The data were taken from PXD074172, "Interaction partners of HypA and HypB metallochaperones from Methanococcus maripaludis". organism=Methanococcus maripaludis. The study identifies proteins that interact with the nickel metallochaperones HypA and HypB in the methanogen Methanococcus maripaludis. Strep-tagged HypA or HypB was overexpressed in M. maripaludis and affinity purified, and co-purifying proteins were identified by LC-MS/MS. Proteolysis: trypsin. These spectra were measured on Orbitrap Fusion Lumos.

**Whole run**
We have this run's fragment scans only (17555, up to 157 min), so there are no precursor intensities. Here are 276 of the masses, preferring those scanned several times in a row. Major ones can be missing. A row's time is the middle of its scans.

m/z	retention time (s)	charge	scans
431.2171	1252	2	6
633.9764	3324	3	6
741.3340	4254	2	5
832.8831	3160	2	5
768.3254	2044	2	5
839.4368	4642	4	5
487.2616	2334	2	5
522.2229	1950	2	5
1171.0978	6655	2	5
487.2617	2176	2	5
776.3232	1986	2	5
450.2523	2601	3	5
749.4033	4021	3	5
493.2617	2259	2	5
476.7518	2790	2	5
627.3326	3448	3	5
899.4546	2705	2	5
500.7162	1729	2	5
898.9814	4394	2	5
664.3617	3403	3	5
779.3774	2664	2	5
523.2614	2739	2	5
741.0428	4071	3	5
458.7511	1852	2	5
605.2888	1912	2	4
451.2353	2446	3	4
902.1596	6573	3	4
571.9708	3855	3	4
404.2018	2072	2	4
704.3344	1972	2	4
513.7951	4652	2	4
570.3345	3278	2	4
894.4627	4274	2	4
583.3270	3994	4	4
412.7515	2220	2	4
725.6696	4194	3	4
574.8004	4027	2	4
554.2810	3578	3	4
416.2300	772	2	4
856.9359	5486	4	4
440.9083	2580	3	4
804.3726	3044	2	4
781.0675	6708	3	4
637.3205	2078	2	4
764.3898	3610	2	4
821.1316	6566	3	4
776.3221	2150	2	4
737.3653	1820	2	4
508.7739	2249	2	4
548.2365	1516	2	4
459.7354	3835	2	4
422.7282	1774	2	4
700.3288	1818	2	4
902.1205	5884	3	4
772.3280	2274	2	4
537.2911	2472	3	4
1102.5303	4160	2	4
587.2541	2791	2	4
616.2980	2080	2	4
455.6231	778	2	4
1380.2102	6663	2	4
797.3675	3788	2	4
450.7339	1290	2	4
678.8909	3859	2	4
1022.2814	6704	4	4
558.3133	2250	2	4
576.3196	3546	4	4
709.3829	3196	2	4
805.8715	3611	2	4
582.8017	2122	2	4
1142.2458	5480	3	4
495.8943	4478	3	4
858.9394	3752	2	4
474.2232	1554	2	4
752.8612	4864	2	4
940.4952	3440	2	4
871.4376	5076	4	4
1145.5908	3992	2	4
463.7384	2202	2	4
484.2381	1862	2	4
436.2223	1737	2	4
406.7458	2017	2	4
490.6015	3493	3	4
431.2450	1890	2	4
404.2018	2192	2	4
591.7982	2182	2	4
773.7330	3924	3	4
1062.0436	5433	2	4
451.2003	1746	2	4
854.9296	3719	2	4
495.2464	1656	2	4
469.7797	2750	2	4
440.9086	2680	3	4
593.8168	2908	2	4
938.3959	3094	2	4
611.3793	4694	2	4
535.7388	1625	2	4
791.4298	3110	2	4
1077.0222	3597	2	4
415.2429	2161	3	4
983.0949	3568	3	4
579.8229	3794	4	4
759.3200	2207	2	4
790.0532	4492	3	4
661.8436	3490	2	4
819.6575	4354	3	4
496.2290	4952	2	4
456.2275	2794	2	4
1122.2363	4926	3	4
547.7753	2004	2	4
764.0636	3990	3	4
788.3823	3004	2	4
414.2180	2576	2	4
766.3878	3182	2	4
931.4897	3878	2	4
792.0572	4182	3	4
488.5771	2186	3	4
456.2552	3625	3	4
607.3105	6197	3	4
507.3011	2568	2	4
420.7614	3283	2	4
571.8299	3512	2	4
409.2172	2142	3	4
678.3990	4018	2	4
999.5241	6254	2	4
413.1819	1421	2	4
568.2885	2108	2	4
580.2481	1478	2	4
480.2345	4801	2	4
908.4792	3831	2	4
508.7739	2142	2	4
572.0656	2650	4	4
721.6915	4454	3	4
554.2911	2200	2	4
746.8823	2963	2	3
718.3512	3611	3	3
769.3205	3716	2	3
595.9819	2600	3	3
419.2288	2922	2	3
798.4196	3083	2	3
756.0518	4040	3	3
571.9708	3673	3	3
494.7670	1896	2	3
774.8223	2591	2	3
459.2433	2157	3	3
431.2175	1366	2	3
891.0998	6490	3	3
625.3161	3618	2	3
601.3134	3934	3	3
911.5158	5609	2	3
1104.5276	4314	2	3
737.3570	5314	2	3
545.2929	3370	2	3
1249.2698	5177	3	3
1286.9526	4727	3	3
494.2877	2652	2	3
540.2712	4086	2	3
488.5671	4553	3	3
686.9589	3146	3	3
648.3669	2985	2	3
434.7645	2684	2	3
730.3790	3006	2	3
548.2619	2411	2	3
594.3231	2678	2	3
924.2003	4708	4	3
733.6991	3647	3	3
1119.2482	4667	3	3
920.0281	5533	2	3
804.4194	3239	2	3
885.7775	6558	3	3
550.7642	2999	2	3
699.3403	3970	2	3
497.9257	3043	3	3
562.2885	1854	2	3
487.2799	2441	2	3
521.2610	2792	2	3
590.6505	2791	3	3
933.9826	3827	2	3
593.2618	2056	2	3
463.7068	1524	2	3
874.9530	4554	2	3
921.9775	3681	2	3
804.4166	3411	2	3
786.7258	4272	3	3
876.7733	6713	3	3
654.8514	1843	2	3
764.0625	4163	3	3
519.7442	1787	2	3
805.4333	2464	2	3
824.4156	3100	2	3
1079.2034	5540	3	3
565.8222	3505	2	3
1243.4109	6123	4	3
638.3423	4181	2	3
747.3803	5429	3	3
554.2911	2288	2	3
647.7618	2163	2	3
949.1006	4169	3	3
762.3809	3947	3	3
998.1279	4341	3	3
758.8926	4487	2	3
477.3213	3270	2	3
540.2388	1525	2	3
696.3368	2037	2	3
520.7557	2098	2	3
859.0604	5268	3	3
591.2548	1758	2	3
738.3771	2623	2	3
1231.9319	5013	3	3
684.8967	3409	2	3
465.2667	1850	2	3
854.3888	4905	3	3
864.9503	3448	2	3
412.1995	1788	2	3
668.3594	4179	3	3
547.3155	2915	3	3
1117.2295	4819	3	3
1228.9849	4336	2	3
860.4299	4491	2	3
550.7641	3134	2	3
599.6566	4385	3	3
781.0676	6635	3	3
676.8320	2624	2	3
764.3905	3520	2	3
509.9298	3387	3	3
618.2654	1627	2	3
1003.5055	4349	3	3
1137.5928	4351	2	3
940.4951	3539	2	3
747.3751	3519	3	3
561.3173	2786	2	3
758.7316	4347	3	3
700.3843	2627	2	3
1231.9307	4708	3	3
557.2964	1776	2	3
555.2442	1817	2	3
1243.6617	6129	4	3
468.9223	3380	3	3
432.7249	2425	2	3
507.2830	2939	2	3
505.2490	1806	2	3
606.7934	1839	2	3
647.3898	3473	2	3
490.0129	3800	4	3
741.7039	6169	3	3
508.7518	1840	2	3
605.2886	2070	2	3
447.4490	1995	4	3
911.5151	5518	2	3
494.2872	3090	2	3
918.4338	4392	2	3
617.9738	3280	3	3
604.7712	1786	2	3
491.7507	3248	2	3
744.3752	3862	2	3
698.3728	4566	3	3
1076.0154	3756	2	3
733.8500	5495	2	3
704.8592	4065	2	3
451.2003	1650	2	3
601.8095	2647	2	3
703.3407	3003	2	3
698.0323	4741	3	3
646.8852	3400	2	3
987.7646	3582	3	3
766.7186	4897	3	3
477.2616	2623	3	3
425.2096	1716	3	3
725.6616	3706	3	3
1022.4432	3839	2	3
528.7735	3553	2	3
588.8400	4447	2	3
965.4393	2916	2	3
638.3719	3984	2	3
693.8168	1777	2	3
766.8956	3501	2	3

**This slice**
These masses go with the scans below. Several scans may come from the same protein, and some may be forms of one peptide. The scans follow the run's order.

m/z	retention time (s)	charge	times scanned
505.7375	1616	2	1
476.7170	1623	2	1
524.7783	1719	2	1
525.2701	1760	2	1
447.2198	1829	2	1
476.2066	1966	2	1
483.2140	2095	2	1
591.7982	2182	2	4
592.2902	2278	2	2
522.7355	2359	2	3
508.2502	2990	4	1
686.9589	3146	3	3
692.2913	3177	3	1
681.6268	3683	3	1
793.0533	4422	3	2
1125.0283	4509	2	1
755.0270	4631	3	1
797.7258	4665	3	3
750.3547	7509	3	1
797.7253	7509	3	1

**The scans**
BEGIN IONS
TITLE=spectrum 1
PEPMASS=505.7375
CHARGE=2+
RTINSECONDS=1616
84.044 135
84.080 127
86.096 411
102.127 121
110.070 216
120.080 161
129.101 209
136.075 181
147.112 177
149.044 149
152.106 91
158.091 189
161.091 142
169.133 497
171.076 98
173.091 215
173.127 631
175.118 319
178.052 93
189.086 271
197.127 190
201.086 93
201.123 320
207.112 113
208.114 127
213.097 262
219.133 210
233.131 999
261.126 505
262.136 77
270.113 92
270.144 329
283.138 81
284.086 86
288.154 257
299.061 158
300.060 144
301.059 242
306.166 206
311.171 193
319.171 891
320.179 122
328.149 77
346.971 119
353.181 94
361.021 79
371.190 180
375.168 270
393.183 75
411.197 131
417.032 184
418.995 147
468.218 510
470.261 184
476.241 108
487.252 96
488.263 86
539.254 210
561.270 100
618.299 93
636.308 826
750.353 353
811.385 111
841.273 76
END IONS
Peptide candidates:
  M[Oxidation]INPAGPTHG - very high, 99%
Fragment ions:
86.096,immonium L/I
110.070,immonium H
197.127,b2-CH4SO
213.097,y2
233.131,a2
261.126,b2
283.138,int NPA
311.171,b3-CH4SO
375.168,b3
393.183,y4-H2O
411.197,y4
468.218,y5
539.254,y6
618.299,y7-H2O
636.308,y7
750.353,y8

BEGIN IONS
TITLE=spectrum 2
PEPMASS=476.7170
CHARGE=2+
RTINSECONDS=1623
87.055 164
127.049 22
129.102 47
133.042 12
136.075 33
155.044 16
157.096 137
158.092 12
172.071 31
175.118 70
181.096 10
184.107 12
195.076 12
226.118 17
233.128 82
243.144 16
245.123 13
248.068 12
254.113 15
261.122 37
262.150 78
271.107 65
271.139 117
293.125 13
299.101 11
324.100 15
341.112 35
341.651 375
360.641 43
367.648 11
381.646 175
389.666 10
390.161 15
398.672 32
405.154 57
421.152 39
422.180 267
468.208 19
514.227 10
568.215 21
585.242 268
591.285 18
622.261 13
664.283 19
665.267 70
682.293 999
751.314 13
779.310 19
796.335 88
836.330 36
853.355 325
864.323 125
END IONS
Peptide candidates:
  VGNPYC[Carbamidomethyl]SR - very high, 99%
Fragment ions:
87.055,immonium N
129.102,a2
133.042,immonium C(cam)
136.075,immonium Y
157.096,b2
158.092,y1-NH3
172.071,int GN
175.118,y1
233.128,int PY-CO
243.144,a3
245.123,y2-NH3
248.068,int C[Carbamidomethyl]S
254.113,b3-NH3
261.122,int PY
262.150,y2
271.139,b3
293.125,y4++
324.100,int YC[Carbamidomethyl]
341.651,y5++
389.666,y6-H2O++
390.161,y6-NH3++
398.672,y6++
405.154,y3-NH3
421.152,int PYC[Carbamidomethyl]
422.180,y3
468.208,p-NH3++
514.227,b5-NH3
568.215,y4-NH3
585.242,y4
664.283,y5-H2O
665.267,y5-NH3
682.293,y5
779.310,y6-NH3
796.335,y6
836.330,y7-NH3
853.355,y7

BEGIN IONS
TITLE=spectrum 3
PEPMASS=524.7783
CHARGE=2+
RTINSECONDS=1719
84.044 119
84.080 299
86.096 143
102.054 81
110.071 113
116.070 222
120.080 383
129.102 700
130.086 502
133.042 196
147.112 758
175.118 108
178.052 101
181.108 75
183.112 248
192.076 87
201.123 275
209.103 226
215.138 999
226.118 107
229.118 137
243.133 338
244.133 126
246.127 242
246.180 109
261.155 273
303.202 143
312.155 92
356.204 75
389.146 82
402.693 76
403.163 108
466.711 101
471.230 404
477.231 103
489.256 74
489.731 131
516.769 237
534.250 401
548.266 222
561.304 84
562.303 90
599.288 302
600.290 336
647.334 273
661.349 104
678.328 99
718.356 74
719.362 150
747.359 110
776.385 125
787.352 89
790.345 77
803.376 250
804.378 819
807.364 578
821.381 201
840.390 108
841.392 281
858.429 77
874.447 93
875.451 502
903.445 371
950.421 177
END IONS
Peptide candidates:
  RAQDQFGVK - very high, 99%
Fragment ions:
84.044,immonium Q-NH3
84.080,immonium K-NH3
120.080,immonium F
129.102,y1-H2O
130.086,y1-NH3
147.112,y1
246.180,y2
303.202,y3
356.204,b3
402.693,y7-NH3++
471.230,b4
561.304,y5-NH3
599.288,b5
803.376,b7
874.447,y8-H2O

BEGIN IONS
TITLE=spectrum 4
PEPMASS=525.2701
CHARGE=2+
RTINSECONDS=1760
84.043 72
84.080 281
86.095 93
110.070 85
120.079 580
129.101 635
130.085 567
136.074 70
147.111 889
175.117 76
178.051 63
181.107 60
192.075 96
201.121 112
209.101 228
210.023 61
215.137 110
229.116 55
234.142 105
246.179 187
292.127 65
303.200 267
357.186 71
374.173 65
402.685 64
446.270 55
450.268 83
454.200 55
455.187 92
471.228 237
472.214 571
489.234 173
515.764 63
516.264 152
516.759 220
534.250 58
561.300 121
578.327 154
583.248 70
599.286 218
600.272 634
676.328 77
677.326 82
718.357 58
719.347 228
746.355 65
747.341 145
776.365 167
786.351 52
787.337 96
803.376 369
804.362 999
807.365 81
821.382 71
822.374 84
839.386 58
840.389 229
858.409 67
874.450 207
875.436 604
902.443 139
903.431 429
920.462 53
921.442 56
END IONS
Against scan 3, the neutral mass is about 0.98 Da heavier. Shared peaks include scan 3's y1, y2 and y3. Shifted by that mass: that scan's b3 to 357.186, b4 to 472.214, b5 to 600.272, b7 to 804.362.
Peptide candidates:
  RAQ[Deamidated]DQFGVK - very high, 98%
Fragment ions:
84.043,immonium Q-NH3
84.080,immonium K-NH3
120.079,immonium F
129.101,y1-H2O
130.085,y1-NH3
147.111,y1
246.179,y2
292.127,b5-NH3++
303.200,y3
357.186,b3
374.173,b6++
402.685,b7++
450.268,y4
454.200,b4-H2O
455.187,b4-NH3
472.214,b4
516.264,p-H2O++
516.759,p-NH3++
561.300,y5-NH3
578.327,y5
583.248,b5-NH3
600.272,b5
676.328,y6-NH3
719.347,a6
747.341,b6
776.365,a7
786.351,b7-H2O
787.337,b7-NH3
804.362,b7
875.436,y8-H2O
903.431,b8

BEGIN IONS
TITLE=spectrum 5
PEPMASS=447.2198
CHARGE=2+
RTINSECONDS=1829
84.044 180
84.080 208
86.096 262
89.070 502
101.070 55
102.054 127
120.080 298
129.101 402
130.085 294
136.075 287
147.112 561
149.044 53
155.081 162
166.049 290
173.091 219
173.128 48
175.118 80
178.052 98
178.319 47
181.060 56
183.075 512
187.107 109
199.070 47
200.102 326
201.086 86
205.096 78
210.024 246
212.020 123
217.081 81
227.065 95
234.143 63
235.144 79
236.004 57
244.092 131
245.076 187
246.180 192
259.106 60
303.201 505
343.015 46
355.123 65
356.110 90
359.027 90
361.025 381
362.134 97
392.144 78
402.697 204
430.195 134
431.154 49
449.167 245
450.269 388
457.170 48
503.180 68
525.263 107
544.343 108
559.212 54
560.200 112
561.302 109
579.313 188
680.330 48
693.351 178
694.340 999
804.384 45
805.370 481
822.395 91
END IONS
Relative to scan 4, this peptide measures about 156.10 Da lighter. The peaks in common include that scan's y1, y2, y3 and y4.
Peptide candidates:
  AQDQ[Deamidated]FGVK - very high, 99%
Fragment ions:
84.044,immonium Q-NH3
84.080,immonium K-NH3
101.070,immonium Q
120.080,immonium F
129.101,y1-H2O
130.085,y1-NH3
147.112,y1
183.075,b2-NH3
200.102,b2
205.096,int FG
217.081,int DQ[Deamidated]-CO
244.092,int QD
245.076,int DQ[Deamidated]
246.180,y2
303.201,y3
392.144,int DQ[Deamidated]F
402.697,y7-H2O++
449.167,int DQ[Deamidated]FG
450.269,y4
579.313,y5
694.340,y6
804.384,y7-H2O
805.370,y7-NH3
822.395,y7

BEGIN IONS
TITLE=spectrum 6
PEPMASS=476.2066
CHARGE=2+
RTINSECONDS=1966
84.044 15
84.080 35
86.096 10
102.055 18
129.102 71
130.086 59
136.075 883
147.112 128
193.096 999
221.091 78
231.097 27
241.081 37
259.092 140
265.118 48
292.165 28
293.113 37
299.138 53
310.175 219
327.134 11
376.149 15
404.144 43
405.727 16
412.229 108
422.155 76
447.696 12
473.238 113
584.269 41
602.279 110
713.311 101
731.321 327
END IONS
Peptide candidates:
  GYEEYYK - very high, 99%
Fragment ions:
84.044,immonium E-H2O
84.080,immonium K-NH3
102.055,immonium E
129.102,y1-H2O
130.086,y1-NH3
136.075,immonium Y
147.112,y1
193.096,a2
221.091,b2
231.097,int EE-CO
241.081,int EE-H2O
259.092,int EE
265.118,int YE-CO
292.165,y2-H2O
293.113,int YE
299.138,int YY-CO
310.175,y2
327.134,int YY
404.144,int YEE-H2O
422.155,int YEE
447.696,y6++
473.238,y3
584.269,y4-H2O
602.279,y4
713.311,y5-H2O
731.321,y5

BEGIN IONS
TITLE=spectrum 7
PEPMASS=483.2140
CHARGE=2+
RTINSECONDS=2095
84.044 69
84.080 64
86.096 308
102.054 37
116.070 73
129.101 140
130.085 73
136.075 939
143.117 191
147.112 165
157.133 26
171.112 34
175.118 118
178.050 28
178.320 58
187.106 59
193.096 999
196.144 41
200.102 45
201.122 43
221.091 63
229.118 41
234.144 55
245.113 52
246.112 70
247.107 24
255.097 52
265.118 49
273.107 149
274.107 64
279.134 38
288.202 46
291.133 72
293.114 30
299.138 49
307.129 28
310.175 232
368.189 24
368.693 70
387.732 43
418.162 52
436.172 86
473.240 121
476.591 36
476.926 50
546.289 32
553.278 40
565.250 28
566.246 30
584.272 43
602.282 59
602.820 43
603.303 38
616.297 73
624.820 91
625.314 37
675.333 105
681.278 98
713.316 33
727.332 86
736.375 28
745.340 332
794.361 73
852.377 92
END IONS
Against scan 6, this peptide measures about 14.01 Da heavier. The peaks in common include that scan's b2, y1, y2, y3 and y4. Shifted by that mass: that scan's y5 to 745.340.
Peptide candidates:
  GYE[Methyl]EYYK - moderate, 75%
  GYEE[Methyl]YYK - very low, 15%
The site of the modification is ambiguous.
Fragment ions for the first candidate:
84.044,immonium E-H2O
84.080,immonium K-NH3
102.054,immonium E
129.101,y1-H2O
130.085,y1-NH3
136.075,immonium Y
147.112,y1
193.096,a2
221.091,b2
245.113,int E[Methyl]E-CO
255.097,int E[Methyl]E-H2O
265.118,int EY-CO
273.107,int E[Methyl]E
279.134,int YE[Methyl]-CO
293.114,int EY
307.129,int YE[Methyl]
310.175,y2
418.162,int YE[Methyl]E-H2O
436.172,int YE[Methyl]E
473.240,y3
584.272,y4-H2O
602.282,y4
727.332,y5-H2O
745.340,y5

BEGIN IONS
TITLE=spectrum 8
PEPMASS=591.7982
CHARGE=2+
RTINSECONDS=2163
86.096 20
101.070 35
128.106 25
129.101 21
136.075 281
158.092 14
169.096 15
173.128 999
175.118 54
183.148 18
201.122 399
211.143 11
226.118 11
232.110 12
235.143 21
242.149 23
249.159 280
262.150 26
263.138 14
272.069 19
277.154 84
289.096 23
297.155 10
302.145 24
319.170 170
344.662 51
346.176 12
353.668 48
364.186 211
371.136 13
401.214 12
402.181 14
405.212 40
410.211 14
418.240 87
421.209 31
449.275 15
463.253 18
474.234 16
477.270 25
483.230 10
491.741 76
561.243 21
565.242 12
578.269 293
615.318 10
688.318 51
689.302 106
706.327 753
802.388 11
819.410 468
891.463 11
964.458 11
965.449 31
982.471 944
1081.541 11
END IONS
Peptide candidates:
  TVYIQC[Carbamidomethyl]VGSR - very high, 99%
Fragment ions:
86.096,immonium L/I
101.070,immonium Q
136.075,immonium Y
158.092,y1-NH3
173.128,a2
175.118,y1
201.122,b2
235.143,int VY-CO
242.149,int IQ
249.159,int YI-CO
262.150,y2
263.138,int VY
277.154,int YI
289.096,int QC[Carbamidomethyl]
302.145,y3-NH3
319.170,y3
344.662,y6-H2O++
346.176,b3-H2O
353.668,y6++
364.186,b3
401.214,y4-NH3
402.181,int IQC[Carbamidomethyl]
405.212,int YIQ
410.211,y7++
418.240,y4
449.275,a4
477.270,b4
483.230,y8-NH3++
491.741,y8++
561.243,y5-NH3
565.242,int YIQC[Carbamidomethyl]
578.269,y5
688.318,y6-H2O
689.302,y6-NH3
706.327,y6
802.388,y7-NH3
819.410,y7
964.458,y8-H2O
965.449,y8-NH3
982.471,y8
1081.541,y9

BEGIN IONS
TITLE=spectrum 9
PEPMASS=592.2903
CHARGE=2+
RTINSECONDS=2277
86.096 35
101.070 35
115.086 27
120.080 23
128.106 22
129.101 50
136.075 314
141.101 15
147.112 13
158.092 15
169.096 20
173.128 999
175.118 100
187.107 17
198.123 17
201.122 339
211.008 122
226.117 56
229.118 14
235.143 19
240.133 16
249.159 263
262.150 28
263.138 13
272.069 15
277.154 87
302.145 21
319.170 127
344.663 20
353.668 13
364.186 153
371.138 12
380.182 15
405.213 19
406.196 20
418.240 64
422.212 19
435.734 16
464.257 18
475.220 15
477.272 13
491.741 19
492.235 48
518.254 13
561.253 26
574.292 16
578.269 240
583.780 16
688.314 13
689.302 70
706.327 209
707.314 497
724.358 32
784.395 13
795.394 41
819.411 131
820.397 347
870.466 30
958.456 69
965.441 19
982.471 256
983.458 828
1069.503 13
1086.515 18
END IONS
Relative to scan 8, the neutral mass is about 0.98 Da heavier. The peaks in common include that scan's b2, b3, b4, y1, y2, y3, y4 and y5. Moved by the same mass, divided by the ion's charge: scan 8's y6 to 707.314, y7 to 820.397, y8 to 983.458, y8++ to 492.235.
Peptide candidates:
  TVYIQ[Deamidated]C[Carbamidomethyl]VGSR - high, 95%
Fragment ions:
86.096,immonium L/I
136.075,immonium Y
158.092,y1-NH3
173.128,a2
175.118,y1
201.122,b2
235.143,int VY-CO
249.159,int YI-CO
262.150,y2
263.138,int VY
277.154,int YI
302.145,y3-NH3
319.170,y3
364.186,b3
406.196,int YIQ[Deamidated]
418.240,y4
477.272,b4
492.235,y8++
578.269,y5
583.780,p-NH3++
689.302,y6-H2O
707.314,y6
820.397,y7
965.441,y8-H2O
983.458,y8

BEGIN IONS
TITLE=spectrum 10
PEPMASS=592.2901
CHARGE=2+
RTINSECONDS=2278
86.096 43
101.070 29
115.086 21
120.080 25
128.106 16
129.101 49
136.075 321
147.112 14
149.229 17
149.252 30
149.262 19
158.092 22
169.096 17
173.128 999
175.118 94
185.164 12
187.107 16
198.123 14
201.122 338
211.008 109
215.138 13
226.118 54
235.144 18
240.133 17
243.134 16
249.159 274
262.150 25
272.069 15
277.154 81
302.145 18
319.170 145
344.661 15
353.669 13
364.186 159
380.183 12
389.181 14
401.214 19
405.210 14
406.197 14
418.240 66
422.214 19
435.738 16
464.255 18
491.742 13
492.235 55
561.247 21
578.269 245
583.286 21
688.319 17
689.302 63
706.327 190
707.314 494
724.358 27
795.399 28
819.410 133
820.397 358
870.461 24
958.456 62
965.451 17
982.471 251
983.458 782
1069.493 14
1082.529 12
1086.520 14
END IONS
The same precursor as scan 9 and at about the same time. The peaks in common include scan 9's y2, y3, y4, y5, y6, y7, y8 and y8++.
Peptide candidates:
  TVYIQ[Deamidated]C[Carbamidomethyl]VGSR - moderate, 75%
Fragment ions:
86.096,immonium L/I
136.075,immonium Y
158.092,y1-NH3
173.128,a2
175.118,y1
201.122,b2
215.138,int IQ[Deamidated]-CO
243.134,int IQ[Deamidated]
249.159,int YI-CO
262.150,y2
277.154,int YI
302.145,y3-NH3
319.170,y3
364.186,b3
401.214,y4-NH3
406.197,int YIQ[Deamidated]
418.240,y4
492.235,y8++
561.247,y5-NH3
578.269,y5
583.286,p-H2O++
689.302,y6-H2O
707.314,y6
820.397,y7
965.451,y8-H2O
983.458,y8
1082.529,y9

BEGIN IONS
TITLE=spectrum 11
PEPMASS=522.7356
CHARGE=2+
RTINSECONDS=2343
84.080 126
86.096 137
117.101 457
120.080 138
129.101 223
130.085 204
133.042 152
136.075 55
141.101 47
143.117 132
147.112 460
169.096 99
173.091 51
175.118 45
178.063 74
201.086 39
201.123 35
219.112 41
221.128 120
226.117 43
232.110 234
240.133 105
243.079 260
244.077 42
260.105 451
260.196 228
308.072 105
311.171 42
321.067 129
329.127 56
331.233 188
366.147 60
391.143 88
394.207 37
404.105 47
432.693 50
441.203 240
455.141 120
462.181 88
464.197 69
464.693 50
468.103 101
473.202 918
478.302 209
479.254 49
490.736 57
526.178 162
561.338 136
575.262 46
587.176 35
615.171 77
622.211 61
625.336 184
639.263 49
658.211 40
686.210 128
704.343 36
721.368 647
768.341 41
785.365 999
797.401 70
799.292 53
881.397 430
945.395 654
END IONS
Peptide candidates:
  VC[Carbamidomethyl]C[Carbamidomethyl]M[Oxidation]FALK - very high, 99%
Fragment ions:
84.080,immonium K-NH3
86.096,immonium L/I
120.080,immonium F
129.101,y1-H2O
130.085,y1-NH3
133.042,immonium C(cam)
147.112,y1
219.112,int FA
232.110,a2
260.105,b2
260.196,y2
308.072,int C[Carbamidomethyl]M[Oxidation]
321.067,int C[Carbamidomethyl]C[Carbamidomethyl]
331.233,y3
366.147,int M[Oxidation]FA
441.203,y7-CH4SO++
455.141,int C[Carbamidomethyl]M[Oxidation]F
464.693,y7-NH3++
468.103,int C[Carbamidomethyl]C[Carbamidomethyl]M[Oxidation]
473.202,y7++
478.302,y4
490.736,p-CH4SO++
526.178,int C[Carbamidomethyl]M[Oxidation]FA
561.338,y5-CH4SO
615.171,int C[Carbamidomethyl]C[Carbamidomethyl]M[Oxidation]F
625.336,y5
721.368,y6-CH4SO
768.341,y6-NH3
785.365,y6
881.397,y7-CH4SO
945.395,y7

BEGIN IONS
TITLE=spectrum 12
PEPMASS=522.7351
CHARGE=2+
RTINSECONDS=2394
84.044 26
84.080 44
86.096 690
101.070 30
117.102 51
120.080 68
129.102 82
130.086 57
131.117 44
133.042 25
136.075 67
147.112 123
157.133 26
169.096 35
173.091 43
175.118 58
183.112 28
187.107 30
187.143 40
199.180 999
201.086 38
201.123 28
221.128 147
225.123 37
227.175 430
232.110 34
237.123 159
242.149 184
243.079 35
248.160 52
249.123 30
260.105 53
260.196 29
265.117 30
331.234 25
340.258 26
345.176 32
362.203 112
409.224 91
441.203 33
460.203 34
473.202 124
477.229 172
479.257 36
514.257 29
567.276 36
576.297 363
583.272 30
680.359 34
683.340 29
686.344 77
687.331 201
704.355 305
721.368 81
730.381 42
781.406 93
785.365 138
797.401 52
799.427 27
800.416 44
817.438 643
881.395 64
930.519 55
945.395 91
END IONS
Same precursor as scan 11. Recurring here: that scan's b2, y1, y2, y3, y6, y7 and y7++.
Peptide candidates:
  VC[Carbamidomethyl]C[Carbamidomethyl]M[Oxidation]FALK - very high, 99%
Fragment ions:
84.080,immonium K-NH3
86.096,immonium L/I
120.080,immonium F
129.102,y1-H2O
130.086,y1-NH3
133.042,immonium C(cam)
147.112,y1
232.110,a2
260.105,b2
260.196,y2
331.234,y3
441.203,y7-CH4SO++
473.202,y7++
721.368,y6-CH4SO
785.365,y6
881.395,y7-CH4SO
945.395,y7

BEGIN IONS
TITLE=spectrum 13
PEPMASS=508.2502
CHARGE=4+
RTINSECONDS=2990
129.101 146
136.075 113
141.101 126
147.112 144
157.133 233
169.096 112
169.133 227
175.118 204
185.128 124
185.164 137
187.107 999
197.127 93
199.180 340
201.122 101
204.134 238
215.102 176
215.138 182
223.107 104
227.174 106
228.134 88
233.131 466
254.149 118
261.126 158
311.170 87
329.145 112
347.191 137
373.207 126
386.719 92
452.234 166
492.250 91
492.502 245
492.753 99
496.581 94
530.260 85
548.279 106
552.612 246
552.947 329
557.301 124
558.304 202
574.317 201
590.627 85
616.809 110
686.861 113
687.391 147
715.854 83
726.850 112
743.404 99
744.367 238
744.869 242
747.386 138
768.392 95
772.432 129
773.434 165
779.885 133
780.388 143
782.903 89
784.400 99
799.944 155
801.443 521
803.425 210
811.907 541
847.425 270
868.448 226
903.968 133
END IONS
Peptide candidates:
  M[Oxidation]INPAGPTHGHEIRPSDGK - very high, 99%
Fragment ions:
129.101,y1-H2O
147.112,y1
187.107,y2-NH3
197.127,b2-CH4SO
204.134,y2
233.131,a2
261.126,b2
311.170,b3-CH4SO
386.719,y7++
492.250,p-CH4SO++++
496.581,y14+++
548.279,y10++
552.612,y16+++
552.947,y16+++ M+1
590.627,y17+++
616.809,y11++
715.854,y13++
744.367,y14++
744.869,y14++ M+1
772.432,y7
779.885,y15++
780.388,y15++ M+1

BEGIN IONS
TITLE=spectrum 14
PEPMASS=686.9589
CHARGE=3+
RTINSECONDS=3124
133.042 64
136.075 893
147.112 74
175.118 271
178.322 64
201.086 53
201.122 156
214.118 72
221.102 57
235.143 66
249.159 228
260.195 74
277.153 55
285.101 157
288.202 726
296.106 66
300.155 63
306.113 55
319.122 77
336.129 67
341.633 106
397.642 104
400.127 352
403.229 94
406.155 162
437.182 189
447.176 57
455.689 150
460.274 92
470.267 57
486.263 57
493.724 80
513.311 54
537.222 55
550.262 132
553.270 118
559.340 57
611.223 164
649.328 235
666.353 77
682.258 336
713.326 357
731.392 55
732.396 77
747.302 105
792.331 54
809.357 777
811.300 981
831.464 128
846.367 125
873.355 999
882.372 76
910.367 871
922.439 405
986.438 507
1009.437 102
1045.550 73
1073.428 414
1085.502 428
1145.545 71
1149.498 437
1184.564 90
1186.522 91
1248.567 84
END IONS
Peptide candidates:
  M[Oxidation]HDPNAEVYIC[Carbamidomethyl]YM[Oxidation]DIR - very high, 98%
Fragment ions:
133.042,immonium C(cam)
136.075,immonium Y
175.118,y1
201.086,int AE
221.102,b2-CH4SO
249.159,int YI-CO
277.153,int YI
285.101,b2
288.202,y2
300.155,int AEV
306.113,b5++
336.129,b3-CH4SO
341.633,b6++
397.642,b7-NH3++
400.127,b3
403.229,y3
406.155,b7++
437.182,y6++
447.176,b8-NH3++
455.689,b8++
486.263,y4-CH4SO
493.724,y7++
537.222,b9++
550.262,y4
611.223,b5
649.328,y5-CH4SO
682.258,b6
713.326,y5
747.302,b7-CH4SO
809.357,y6-CH4SO
811.300,b7
846.367,b8-CH4SO
873.355,y6
882.372,a8
910.367,b8
922.439,y7-CH4SO
986.438,y7
1009.437,b9-CH4SO
1073.428,b9
1085.502,y8-CH4SO
1149.498,y8
1184.564,y9-CH4SO
1186.522,b10
1248.567,y9

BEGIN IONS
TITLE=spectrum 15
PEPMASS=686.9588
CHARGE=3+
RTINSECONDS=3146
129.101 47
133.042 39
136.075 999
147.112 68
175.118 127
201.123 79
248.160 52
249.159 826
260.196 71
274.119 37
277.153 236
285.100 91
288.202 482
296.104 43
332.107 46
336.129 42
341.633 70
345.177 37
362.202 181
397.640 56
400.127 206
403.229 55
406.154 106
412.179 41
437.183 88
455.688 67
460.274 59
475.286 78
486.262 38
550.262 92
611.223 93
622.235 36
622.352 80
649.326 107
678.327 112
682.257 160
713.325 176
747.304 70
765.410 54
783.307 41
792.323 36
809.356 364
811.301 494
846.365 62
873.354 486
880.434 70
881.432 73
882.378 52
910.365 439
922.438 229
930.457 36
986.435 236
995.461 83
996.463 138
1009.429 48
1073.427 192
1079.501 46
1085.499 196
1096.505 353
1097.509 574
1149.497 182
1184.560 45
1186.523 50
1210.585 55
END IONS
The same precursor as scan 14 and at about the same time. The peaks in common include scan 14's y2, y3, y4, y5, y6, y6++, y7 and y8.
Peptide candidates:
  M[Oxidation]HDPNAEVYIC[Carbamidomethyl]YM[Oxidation]DIR - very high, 98%
Fragment ions:
133.042,immonium C(cam)
136.075,immonium Y
175.118,y1
249.159,int YI-CO
274.119,int IC[Carbamidomethyl]
277.153,int YI
285.100,b2
288.202,y2
336.129,b3-CH4SO
341.633,b6++
397.640,b7-NH3++
400.127,b3
403.229,y3
406.154,b7++
412.179,int PNAE
437.183,y6++
455.688,b8++
486.262,y4-CH4SO
550.262,y4
611.223,b5
649.326,y5-CH4SO
682.257,b6
713.325,y5
747.304,b7-CH4SO
783.307,a7
809.356,y6-CH4SO
811.301,b7
846.365,b8-CH4SO
873.354,y6
882.378,a8
910.365,b8
922.438,y7-CH4SO
986.435,y7
1009.429,b9-CH4SO
1073.427,b9
1085.499,y8-CH4SO
1149.497,y8
1186.523,b10

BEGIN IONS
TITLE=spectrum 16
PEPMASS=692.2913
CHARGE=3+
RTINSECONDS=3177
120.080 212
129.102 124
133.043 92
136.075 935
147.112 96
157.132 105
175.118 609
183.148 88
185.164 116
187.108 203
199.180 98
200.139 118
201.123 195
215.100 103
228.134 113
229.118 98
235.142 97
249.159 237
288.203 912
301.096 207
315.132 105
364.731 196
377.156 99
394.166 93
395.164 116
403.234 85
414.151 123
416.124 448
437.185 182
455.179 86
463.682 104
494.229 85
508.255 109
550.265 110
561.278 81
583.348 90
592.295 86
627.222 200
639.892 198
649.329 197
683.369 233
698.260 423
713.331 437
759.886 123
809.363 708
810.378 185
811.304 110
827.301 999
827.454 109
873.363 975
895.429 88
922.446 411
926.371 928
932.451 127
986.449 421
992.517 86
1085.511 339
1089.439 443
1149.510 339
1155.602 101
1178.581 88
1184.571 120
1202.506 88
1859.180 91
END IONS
Compared with scan 14, this peptide measures about 16.00 Da heavier. The peaks in common include scan 14's y2, y3, y4, y5, y6, y6++, y7 and y8. Moved by the same mass: scan 14's b2 to 301.096, b3 to 416.124, b5 to 627.222, b6 to 698.260, b7 to 827.301.
Peptide candidates:
  M[Dioxidation]HDPNAEVYIC[Carbamidomethyl]YM[Oxidation]DIR - high, 90%
Fragment ions:
133.043,immonium C(cam)
136.075,immonium Y
175.118,y1
201.123,int EV-CO
229.118,int EV
288.203,y2
301.096,b2
315.132,int NAE
403.234,y3
414.151,b7++
416.124,b3
437.185,y6++
455.179,b8-NH3++
463.682,b8++
550.265,y4
627.222,b5
649.329,y5-CH4SO
698.260,b6
713.331,y5
809.363,y6-CH4SO
827.301,b7
873.363,y6
922.446,y7-CH4SO
926.371,b8
986.449,y7
1085.511,y8-CH4SO
1089.439,b9
1149.510,y8
1202.506,b10

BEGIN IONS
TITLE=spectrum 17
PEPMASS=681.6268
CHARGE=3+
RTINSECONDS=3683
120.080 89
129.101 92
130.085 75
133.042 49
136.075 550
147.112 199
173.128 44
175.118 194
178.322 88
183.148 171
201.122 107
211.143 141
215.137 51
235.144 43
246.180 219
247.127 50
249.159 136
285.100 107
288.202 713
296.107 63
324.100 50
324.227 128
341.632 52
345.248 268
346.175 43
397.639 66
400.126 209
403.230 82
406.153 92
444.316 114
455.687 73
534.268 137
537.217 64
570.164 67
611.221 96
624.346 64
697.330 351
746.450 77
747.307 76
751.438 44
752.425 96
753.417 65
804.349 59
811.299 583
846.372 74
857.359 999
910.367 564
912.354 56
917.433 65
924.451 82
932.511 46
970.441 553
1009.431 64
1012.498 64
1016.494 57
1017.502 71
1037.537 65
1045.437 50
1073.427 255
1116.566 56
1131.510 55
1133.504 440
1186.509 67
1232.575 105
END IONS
Relative to scan 15, this peptide measures about 16.00 Da lighter. The peaks in common include scan 15's b7++, b8, b8++, b9, b10, y1, y2 and y3. Shifted by that mass: that scan's y4 to 534.268, y5 to 697.330, y6 to 857.359, y7 to 970.441, y8 to 1133.504.
Peptide candidates:
  M[Oxidation]HDPNAEVYIC[Carbamidomethyl]YMDIR - very high, 99%
Fragment ions:
133.042,immonium C(cam)
136.075,immonium Y
175.118,y1
285.100,b2
288.202,y2
296.107,int C[Carbamidomethyl]Y-CO
324.100,int C[Carbamidomethyl]Y
341.632,b6++
397.639,b7-NH3++
400.126,b3
403.230,y3
406.153,b7++
455.687,b8++
534.268,y4
537.217,b9++
570.164,int C[Carbamidomethyl]YMD
611.221,b5
697.330,y5
811.299,b7
846.372,b8-CH4SO
857.359,y6
910.367,b8
970.441,y7
1009.431,b9-CH4SO
1045.437,a9
1073.427,b9
1133.504,y8
1186.509,b10
1232.575,y9

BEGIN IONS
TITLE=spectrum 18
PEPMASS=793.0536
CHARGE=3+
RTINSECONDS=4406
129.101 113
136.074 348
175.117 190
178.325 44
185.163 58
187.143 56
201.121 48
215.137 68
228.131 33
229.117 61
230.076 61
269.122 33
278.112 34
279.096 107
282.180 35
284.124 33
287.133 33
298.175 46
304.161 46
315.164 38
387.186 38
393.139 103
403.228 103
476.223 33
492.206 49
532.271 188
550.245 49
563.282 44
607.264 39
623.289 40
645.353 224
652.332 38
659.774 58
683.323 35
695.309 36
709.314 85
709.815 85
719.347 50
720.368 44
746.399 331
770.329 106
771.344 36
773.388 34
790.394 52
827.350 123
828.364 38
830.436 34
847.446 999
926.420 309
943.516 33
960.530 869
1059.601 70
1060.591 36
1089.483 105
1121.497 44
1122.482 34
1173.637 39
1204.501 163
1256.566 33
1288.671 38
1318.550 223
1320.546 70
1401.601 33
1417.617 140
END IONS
Peptide candidates:
  KEEYGYGVYDNVITTLEVER - very high, 99%
Fragment ions:
136.074,immonium Y
175.117,y1
187.143,int IT-CO
201.121,int EV-CO
215.137,int IT
229.117,int EV
230.076,int DN
278.112,int GYG
279.096,int YD
287.133,y2-NH3
304.161,y2
387.186,b3
393.139,int YDN
403.228,y3
492.206,int VYDN
532.271,y4
550.245,b4
607.264,b5
645.353,y5
659.774,b11++
709.314,b12++
709.815,b12++ M+1
746.399,y6
770.329,b6
827.350,b7
847.446,y7
926.420,b8
960.530,y8
1059.601,y9
1089.483,b9
1173.637,y10
1204.501,b10
1288.671,y11
1318.550,b11
1417.617,b12

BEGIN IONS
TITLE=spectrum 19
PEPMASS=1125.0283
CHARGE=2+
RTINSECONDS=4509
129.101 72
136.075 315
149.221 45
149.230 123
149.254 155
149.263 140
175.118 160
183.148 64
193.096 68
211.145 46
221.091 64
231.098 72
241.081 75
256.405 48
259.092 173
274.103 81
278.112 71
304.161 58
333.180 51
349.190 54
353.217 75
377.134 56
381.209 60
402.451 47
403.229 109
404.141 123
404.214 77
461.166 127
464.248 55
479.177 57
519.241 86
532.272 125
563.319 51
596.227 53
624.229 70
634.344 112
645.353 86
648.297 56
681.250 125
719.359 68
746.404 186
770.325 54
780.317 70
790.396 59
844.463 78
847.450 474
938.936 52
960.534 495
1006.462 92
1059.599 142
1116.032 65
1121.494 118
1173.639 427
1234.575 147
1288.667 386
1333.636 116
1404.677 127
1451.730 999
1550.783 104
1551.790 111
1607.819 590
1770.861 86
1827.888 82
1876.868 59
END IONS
Against scan 18, this peptide measures about 128.10 Da lighter. Shared peaks include scan 18's y4, y5, y6, y7, y8, y9, y10 and y11. Moved by the same mass: that scan's b3 to 259.092 (b2 here), b5 to 479.177 (b4 here).
Peptide candidates:
  EEYGYGVYDNVITTLEVER - very high, 99%
Fragment ions:
136.075,immonium Y
175.118,y1
193.096,int YG-CO
221.091,int YG
231.098,a2
241.081,b2-H2O
259.092,b2
278.112,int GYG
304.161,y2
403.229,y3
404.141,b3-H2O
461.166,b4-H2O
479.177,b4
532.272,y4
624.229,b5-H2O
645.353,y5
681.250,b6-H2O
746.404,y6
780.317,b7-H2O
847.450,y7
960.534,y8
1059.599,y9
1116.032,p-H2O++
1173.639,y10
1288.667,y11
1451.730,y12
1550.783,y13
1551.790,y13 M+1
1607.819,y14
1770.861,y15
1827.888,y16

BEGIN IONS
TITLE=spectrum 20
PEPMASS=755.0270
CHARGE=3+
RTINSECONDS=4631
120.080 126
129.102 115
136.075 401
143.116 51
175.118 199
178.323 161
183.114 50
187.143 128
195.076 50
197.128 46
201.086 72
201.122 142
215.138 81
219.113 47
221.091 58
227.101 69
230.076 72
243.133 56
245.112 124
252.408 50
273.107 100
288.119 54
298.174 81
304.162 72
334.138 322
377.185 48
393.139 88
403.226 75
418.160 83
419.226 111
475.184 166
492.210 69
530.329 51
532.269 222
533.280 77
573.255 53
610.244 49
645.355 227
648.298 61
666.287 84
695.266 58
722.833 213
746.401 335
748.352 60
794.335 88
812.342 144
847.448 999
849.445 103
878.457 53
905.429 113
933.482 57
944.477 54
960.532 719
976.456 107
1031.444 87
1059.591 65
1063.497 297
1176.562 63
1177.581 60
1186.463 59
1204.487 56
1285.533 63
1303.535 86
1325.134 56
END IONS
Peptide candidates:
  E[Methyl]EYGYGVYDNVITTLEVER - low, 45%
  EE[Methyl]YGYGVYDNVITTLEVER - low, 45%
The site of the modification is ambiguous.
Fragment ions for the first candidate:
136.075,immonium Y
175.118,y1
187.143,int IT-CO
197.128,int IT-H2O
215.138,int IT
221.091,int YG
230.076,int DN
243.133,int LE
245.112,a2
273.107,b2
304.162,y2
393.139,int YDN
403.226,y3
418.160,b3-H2O
475.184,b4-H2O
492.210,int VYDN
532.269,y4
645.355,y5
695.266,b6-H2O
746.401,y6
794.335,b7-H2O
812.342,b7
847.448,y7
960.532,y8
1059.591,y9
1186.463,b10-H2O
1204.487,b10
1285.533,b11-H2O
1303.535,b11

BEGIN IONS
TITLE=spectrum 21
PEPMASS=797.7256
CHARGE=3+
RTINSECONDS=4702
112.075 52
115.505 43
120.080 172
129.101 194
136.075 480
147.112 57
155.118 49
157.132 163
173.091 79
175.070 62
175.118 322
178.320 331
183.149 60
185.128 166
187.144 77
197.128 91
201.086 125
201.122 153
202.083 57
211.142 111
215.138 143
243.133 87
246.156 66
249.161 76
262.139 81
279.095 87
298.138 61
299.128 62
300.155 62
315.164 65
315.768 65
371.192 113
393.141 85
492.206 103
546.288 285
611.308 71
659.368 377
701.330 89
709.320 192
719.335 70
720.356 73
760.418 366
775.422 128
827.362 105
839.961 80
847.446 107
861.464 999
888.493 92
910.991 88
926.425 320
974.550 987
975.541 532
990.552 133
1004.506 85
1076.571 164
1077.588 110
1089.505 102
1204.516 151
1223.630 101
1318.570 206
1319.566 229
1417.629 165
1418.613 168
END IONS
Peptide candidates:
  KEEYGYGVYDNVITTLE[Methyl]VER - low, 45%
  KEEYGYGVYDNVITTLEVE[Methyl]R - low, 45%
The site of the modification is ambiguous.
Fragment ions for the first candidate:
136.075,immonium Y
175.118,y1
187.144,int IT-CO
197.128,int IT-H2O
215.138,int IT
243.133,int E[Methyl]V
393.141,int YDN
492.206,int VYDN
546.288,y4
659.368,y5
709.320,b12++
760.418,y6
827.362,b7
861.464,y7
926.425,b8
974.550,y8
1089.505,b9
1204.516,b10
1318.570,b11
1319.566,b11 M+1
1417.629,b12

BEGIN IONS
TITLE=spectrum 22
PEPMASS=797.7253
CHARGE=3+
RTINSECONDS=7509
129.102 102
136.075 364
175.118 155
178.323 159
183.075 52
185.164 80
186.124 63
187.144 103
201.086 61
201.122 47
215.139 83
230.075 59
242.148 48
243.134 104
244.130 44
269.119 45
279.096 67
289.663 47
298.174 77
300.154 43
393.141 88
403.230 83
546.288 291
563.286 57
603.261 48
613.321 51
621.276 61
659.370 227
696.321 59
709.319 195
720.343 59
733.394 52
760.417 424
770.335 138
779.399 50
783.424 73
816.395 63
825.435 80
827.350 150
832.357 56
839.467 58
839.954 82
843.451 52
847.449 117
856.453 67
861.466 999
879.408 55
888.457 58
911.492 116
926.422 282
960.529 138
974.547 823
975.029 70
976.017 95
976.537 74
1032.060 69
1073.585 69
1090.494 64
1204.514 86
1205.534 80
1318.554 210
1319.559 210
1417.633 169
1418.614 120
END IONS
Relative to scan 18, this peptide measures about 14.02 Da heavier. Shared peaks include scan 18's b7, b8, b10, b11, b12, b12++, y1 and y3. Shifted by that mass: that scan's y4 to 546.288, y5 to 659.370, y6 to 760.417, y7 to 861.466, y8 to 974.547.
Peptide candidates:
  KEEYGYGVYDNVITTLE[Methyl]VER - high, 85%
Fragment ions:
136.075,immonium Y
175.118,y1
187.144,int IT-CO
215.139,int IT
230.075,int DN
243.134,int E[Methyl]V
279.096,int YD
393.141,int YDN
403.230,y3
546.288,y4
659.370,y5
709.319,b12++
760.417,y6
770.335,b6
827.350,b7
843.451,y7-H2O
861.466,y7
926.422,b8
974.547,y8
1204.514,b10
1318.554,b11
1319.559,b11 M+1
1417.633,b12

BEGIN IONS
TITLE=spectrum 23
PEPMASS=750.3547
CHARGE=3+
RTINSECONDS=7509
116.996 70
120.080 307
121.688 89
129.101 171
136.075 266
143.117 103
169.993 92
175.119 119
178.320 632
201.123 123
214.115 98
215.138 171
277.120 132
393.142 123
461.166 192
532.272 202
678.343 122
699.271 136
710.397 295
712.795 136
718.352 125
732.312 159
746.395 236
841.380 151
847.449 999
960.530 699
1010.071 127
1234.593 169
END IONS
The same neutral mass as scan 19, in a different charge state, but 50 min later. Shared peaks include scan 19's y1, y4, y6, y7 and y8.
Peptide candidates:
  EEYGYGVYDNVITTLEVER - high, 90%
Fragment ions:
136.075,immonium Y
175.119,y1
215.138,int IT
393.142,int YDN
461.166,b4-H2O
532.272,y4
699.271,b6
746.395,y6
847.449,y7
960.530,y8

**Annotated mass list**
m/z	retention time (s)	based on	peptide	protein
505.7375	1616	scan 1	M[Oxidation]INPAGPTHG	hdrA
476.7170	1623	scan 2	VGNPYC[Carbamidomethyl]SR	hdrA
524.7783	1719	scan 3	RAQDQFGVK	hdrA
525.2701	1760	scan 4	RAQ[Deamidated]DQFGVK	hdrA
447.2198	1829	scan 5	AQDQ[Deamidated]FGVK	hdrA
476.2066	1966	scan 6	GYEEYYK	hdrA
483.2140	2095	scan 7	GYE[Methyl]EYYK (site uncertain)	hdrA
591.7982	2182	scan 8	TVYIQC[Carbamidomethyl]VGSR	hdrA
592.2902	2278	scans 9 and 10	TVYIQ[Deamidated]C[Carbamidomethyl]VGSR	hdrA
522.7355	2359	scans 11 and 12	VC[Carbamidomethyl]C[Carbamidomethyl]M[Oxidation]FALK	hdrA
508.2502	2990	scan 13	M[Oxidation]INPAGPTHGHEIRPSDGK	hdrA
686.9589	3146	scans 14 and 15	M[Oxidation]HDPNAEVYIC[Carbamidomethyl]YM[Oxidation]DIR	hdrA
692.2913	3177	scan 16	M[Dioxidation]HDPNAEVYIC[Carbamidomethyl]YM[Oxidation]DIR	hdrA
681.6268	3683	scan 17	M[Oxidation]HDPNAEVYIC[Carbamidomethyl]YMDIR	hdrA
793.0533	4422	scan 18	KEEYGYGVYDNVITTLEVER	hdrA
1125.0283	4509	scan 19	EEYGYGVYDNVITTLEVER	hdrA
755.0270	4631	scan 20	E[Methyl]EYGYGVYDNVITTLEVER (site uncertain)	hdrA
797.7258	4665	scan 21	KEEYGYGVYDNVITTLE[Methyl]VER (site uncertain)	hdrA
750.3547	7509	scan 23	EEYGYGVYDNVITTLEVER	hdrA
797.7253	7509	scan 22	KEEYGYGVYDNVITTLE[Methyl]VER	hdrA

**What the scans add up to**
- Scans 1, 2, 3, 4, 5, 6, 7, 8, 9, 11, 12, 13, 14, 15, 16, 17, 18, 19, 20, 21, 22 and 23: 11 peptides of H(2)/formate:CoB-CoM heterodisulfide,ferredoxin reductase subunit A (hdrA, Q6LWL2). These scans cover residues 338-376, 381-390, 394-409, 416-431 and 436-451 of its 658 residues. Scan 10 may belong here too.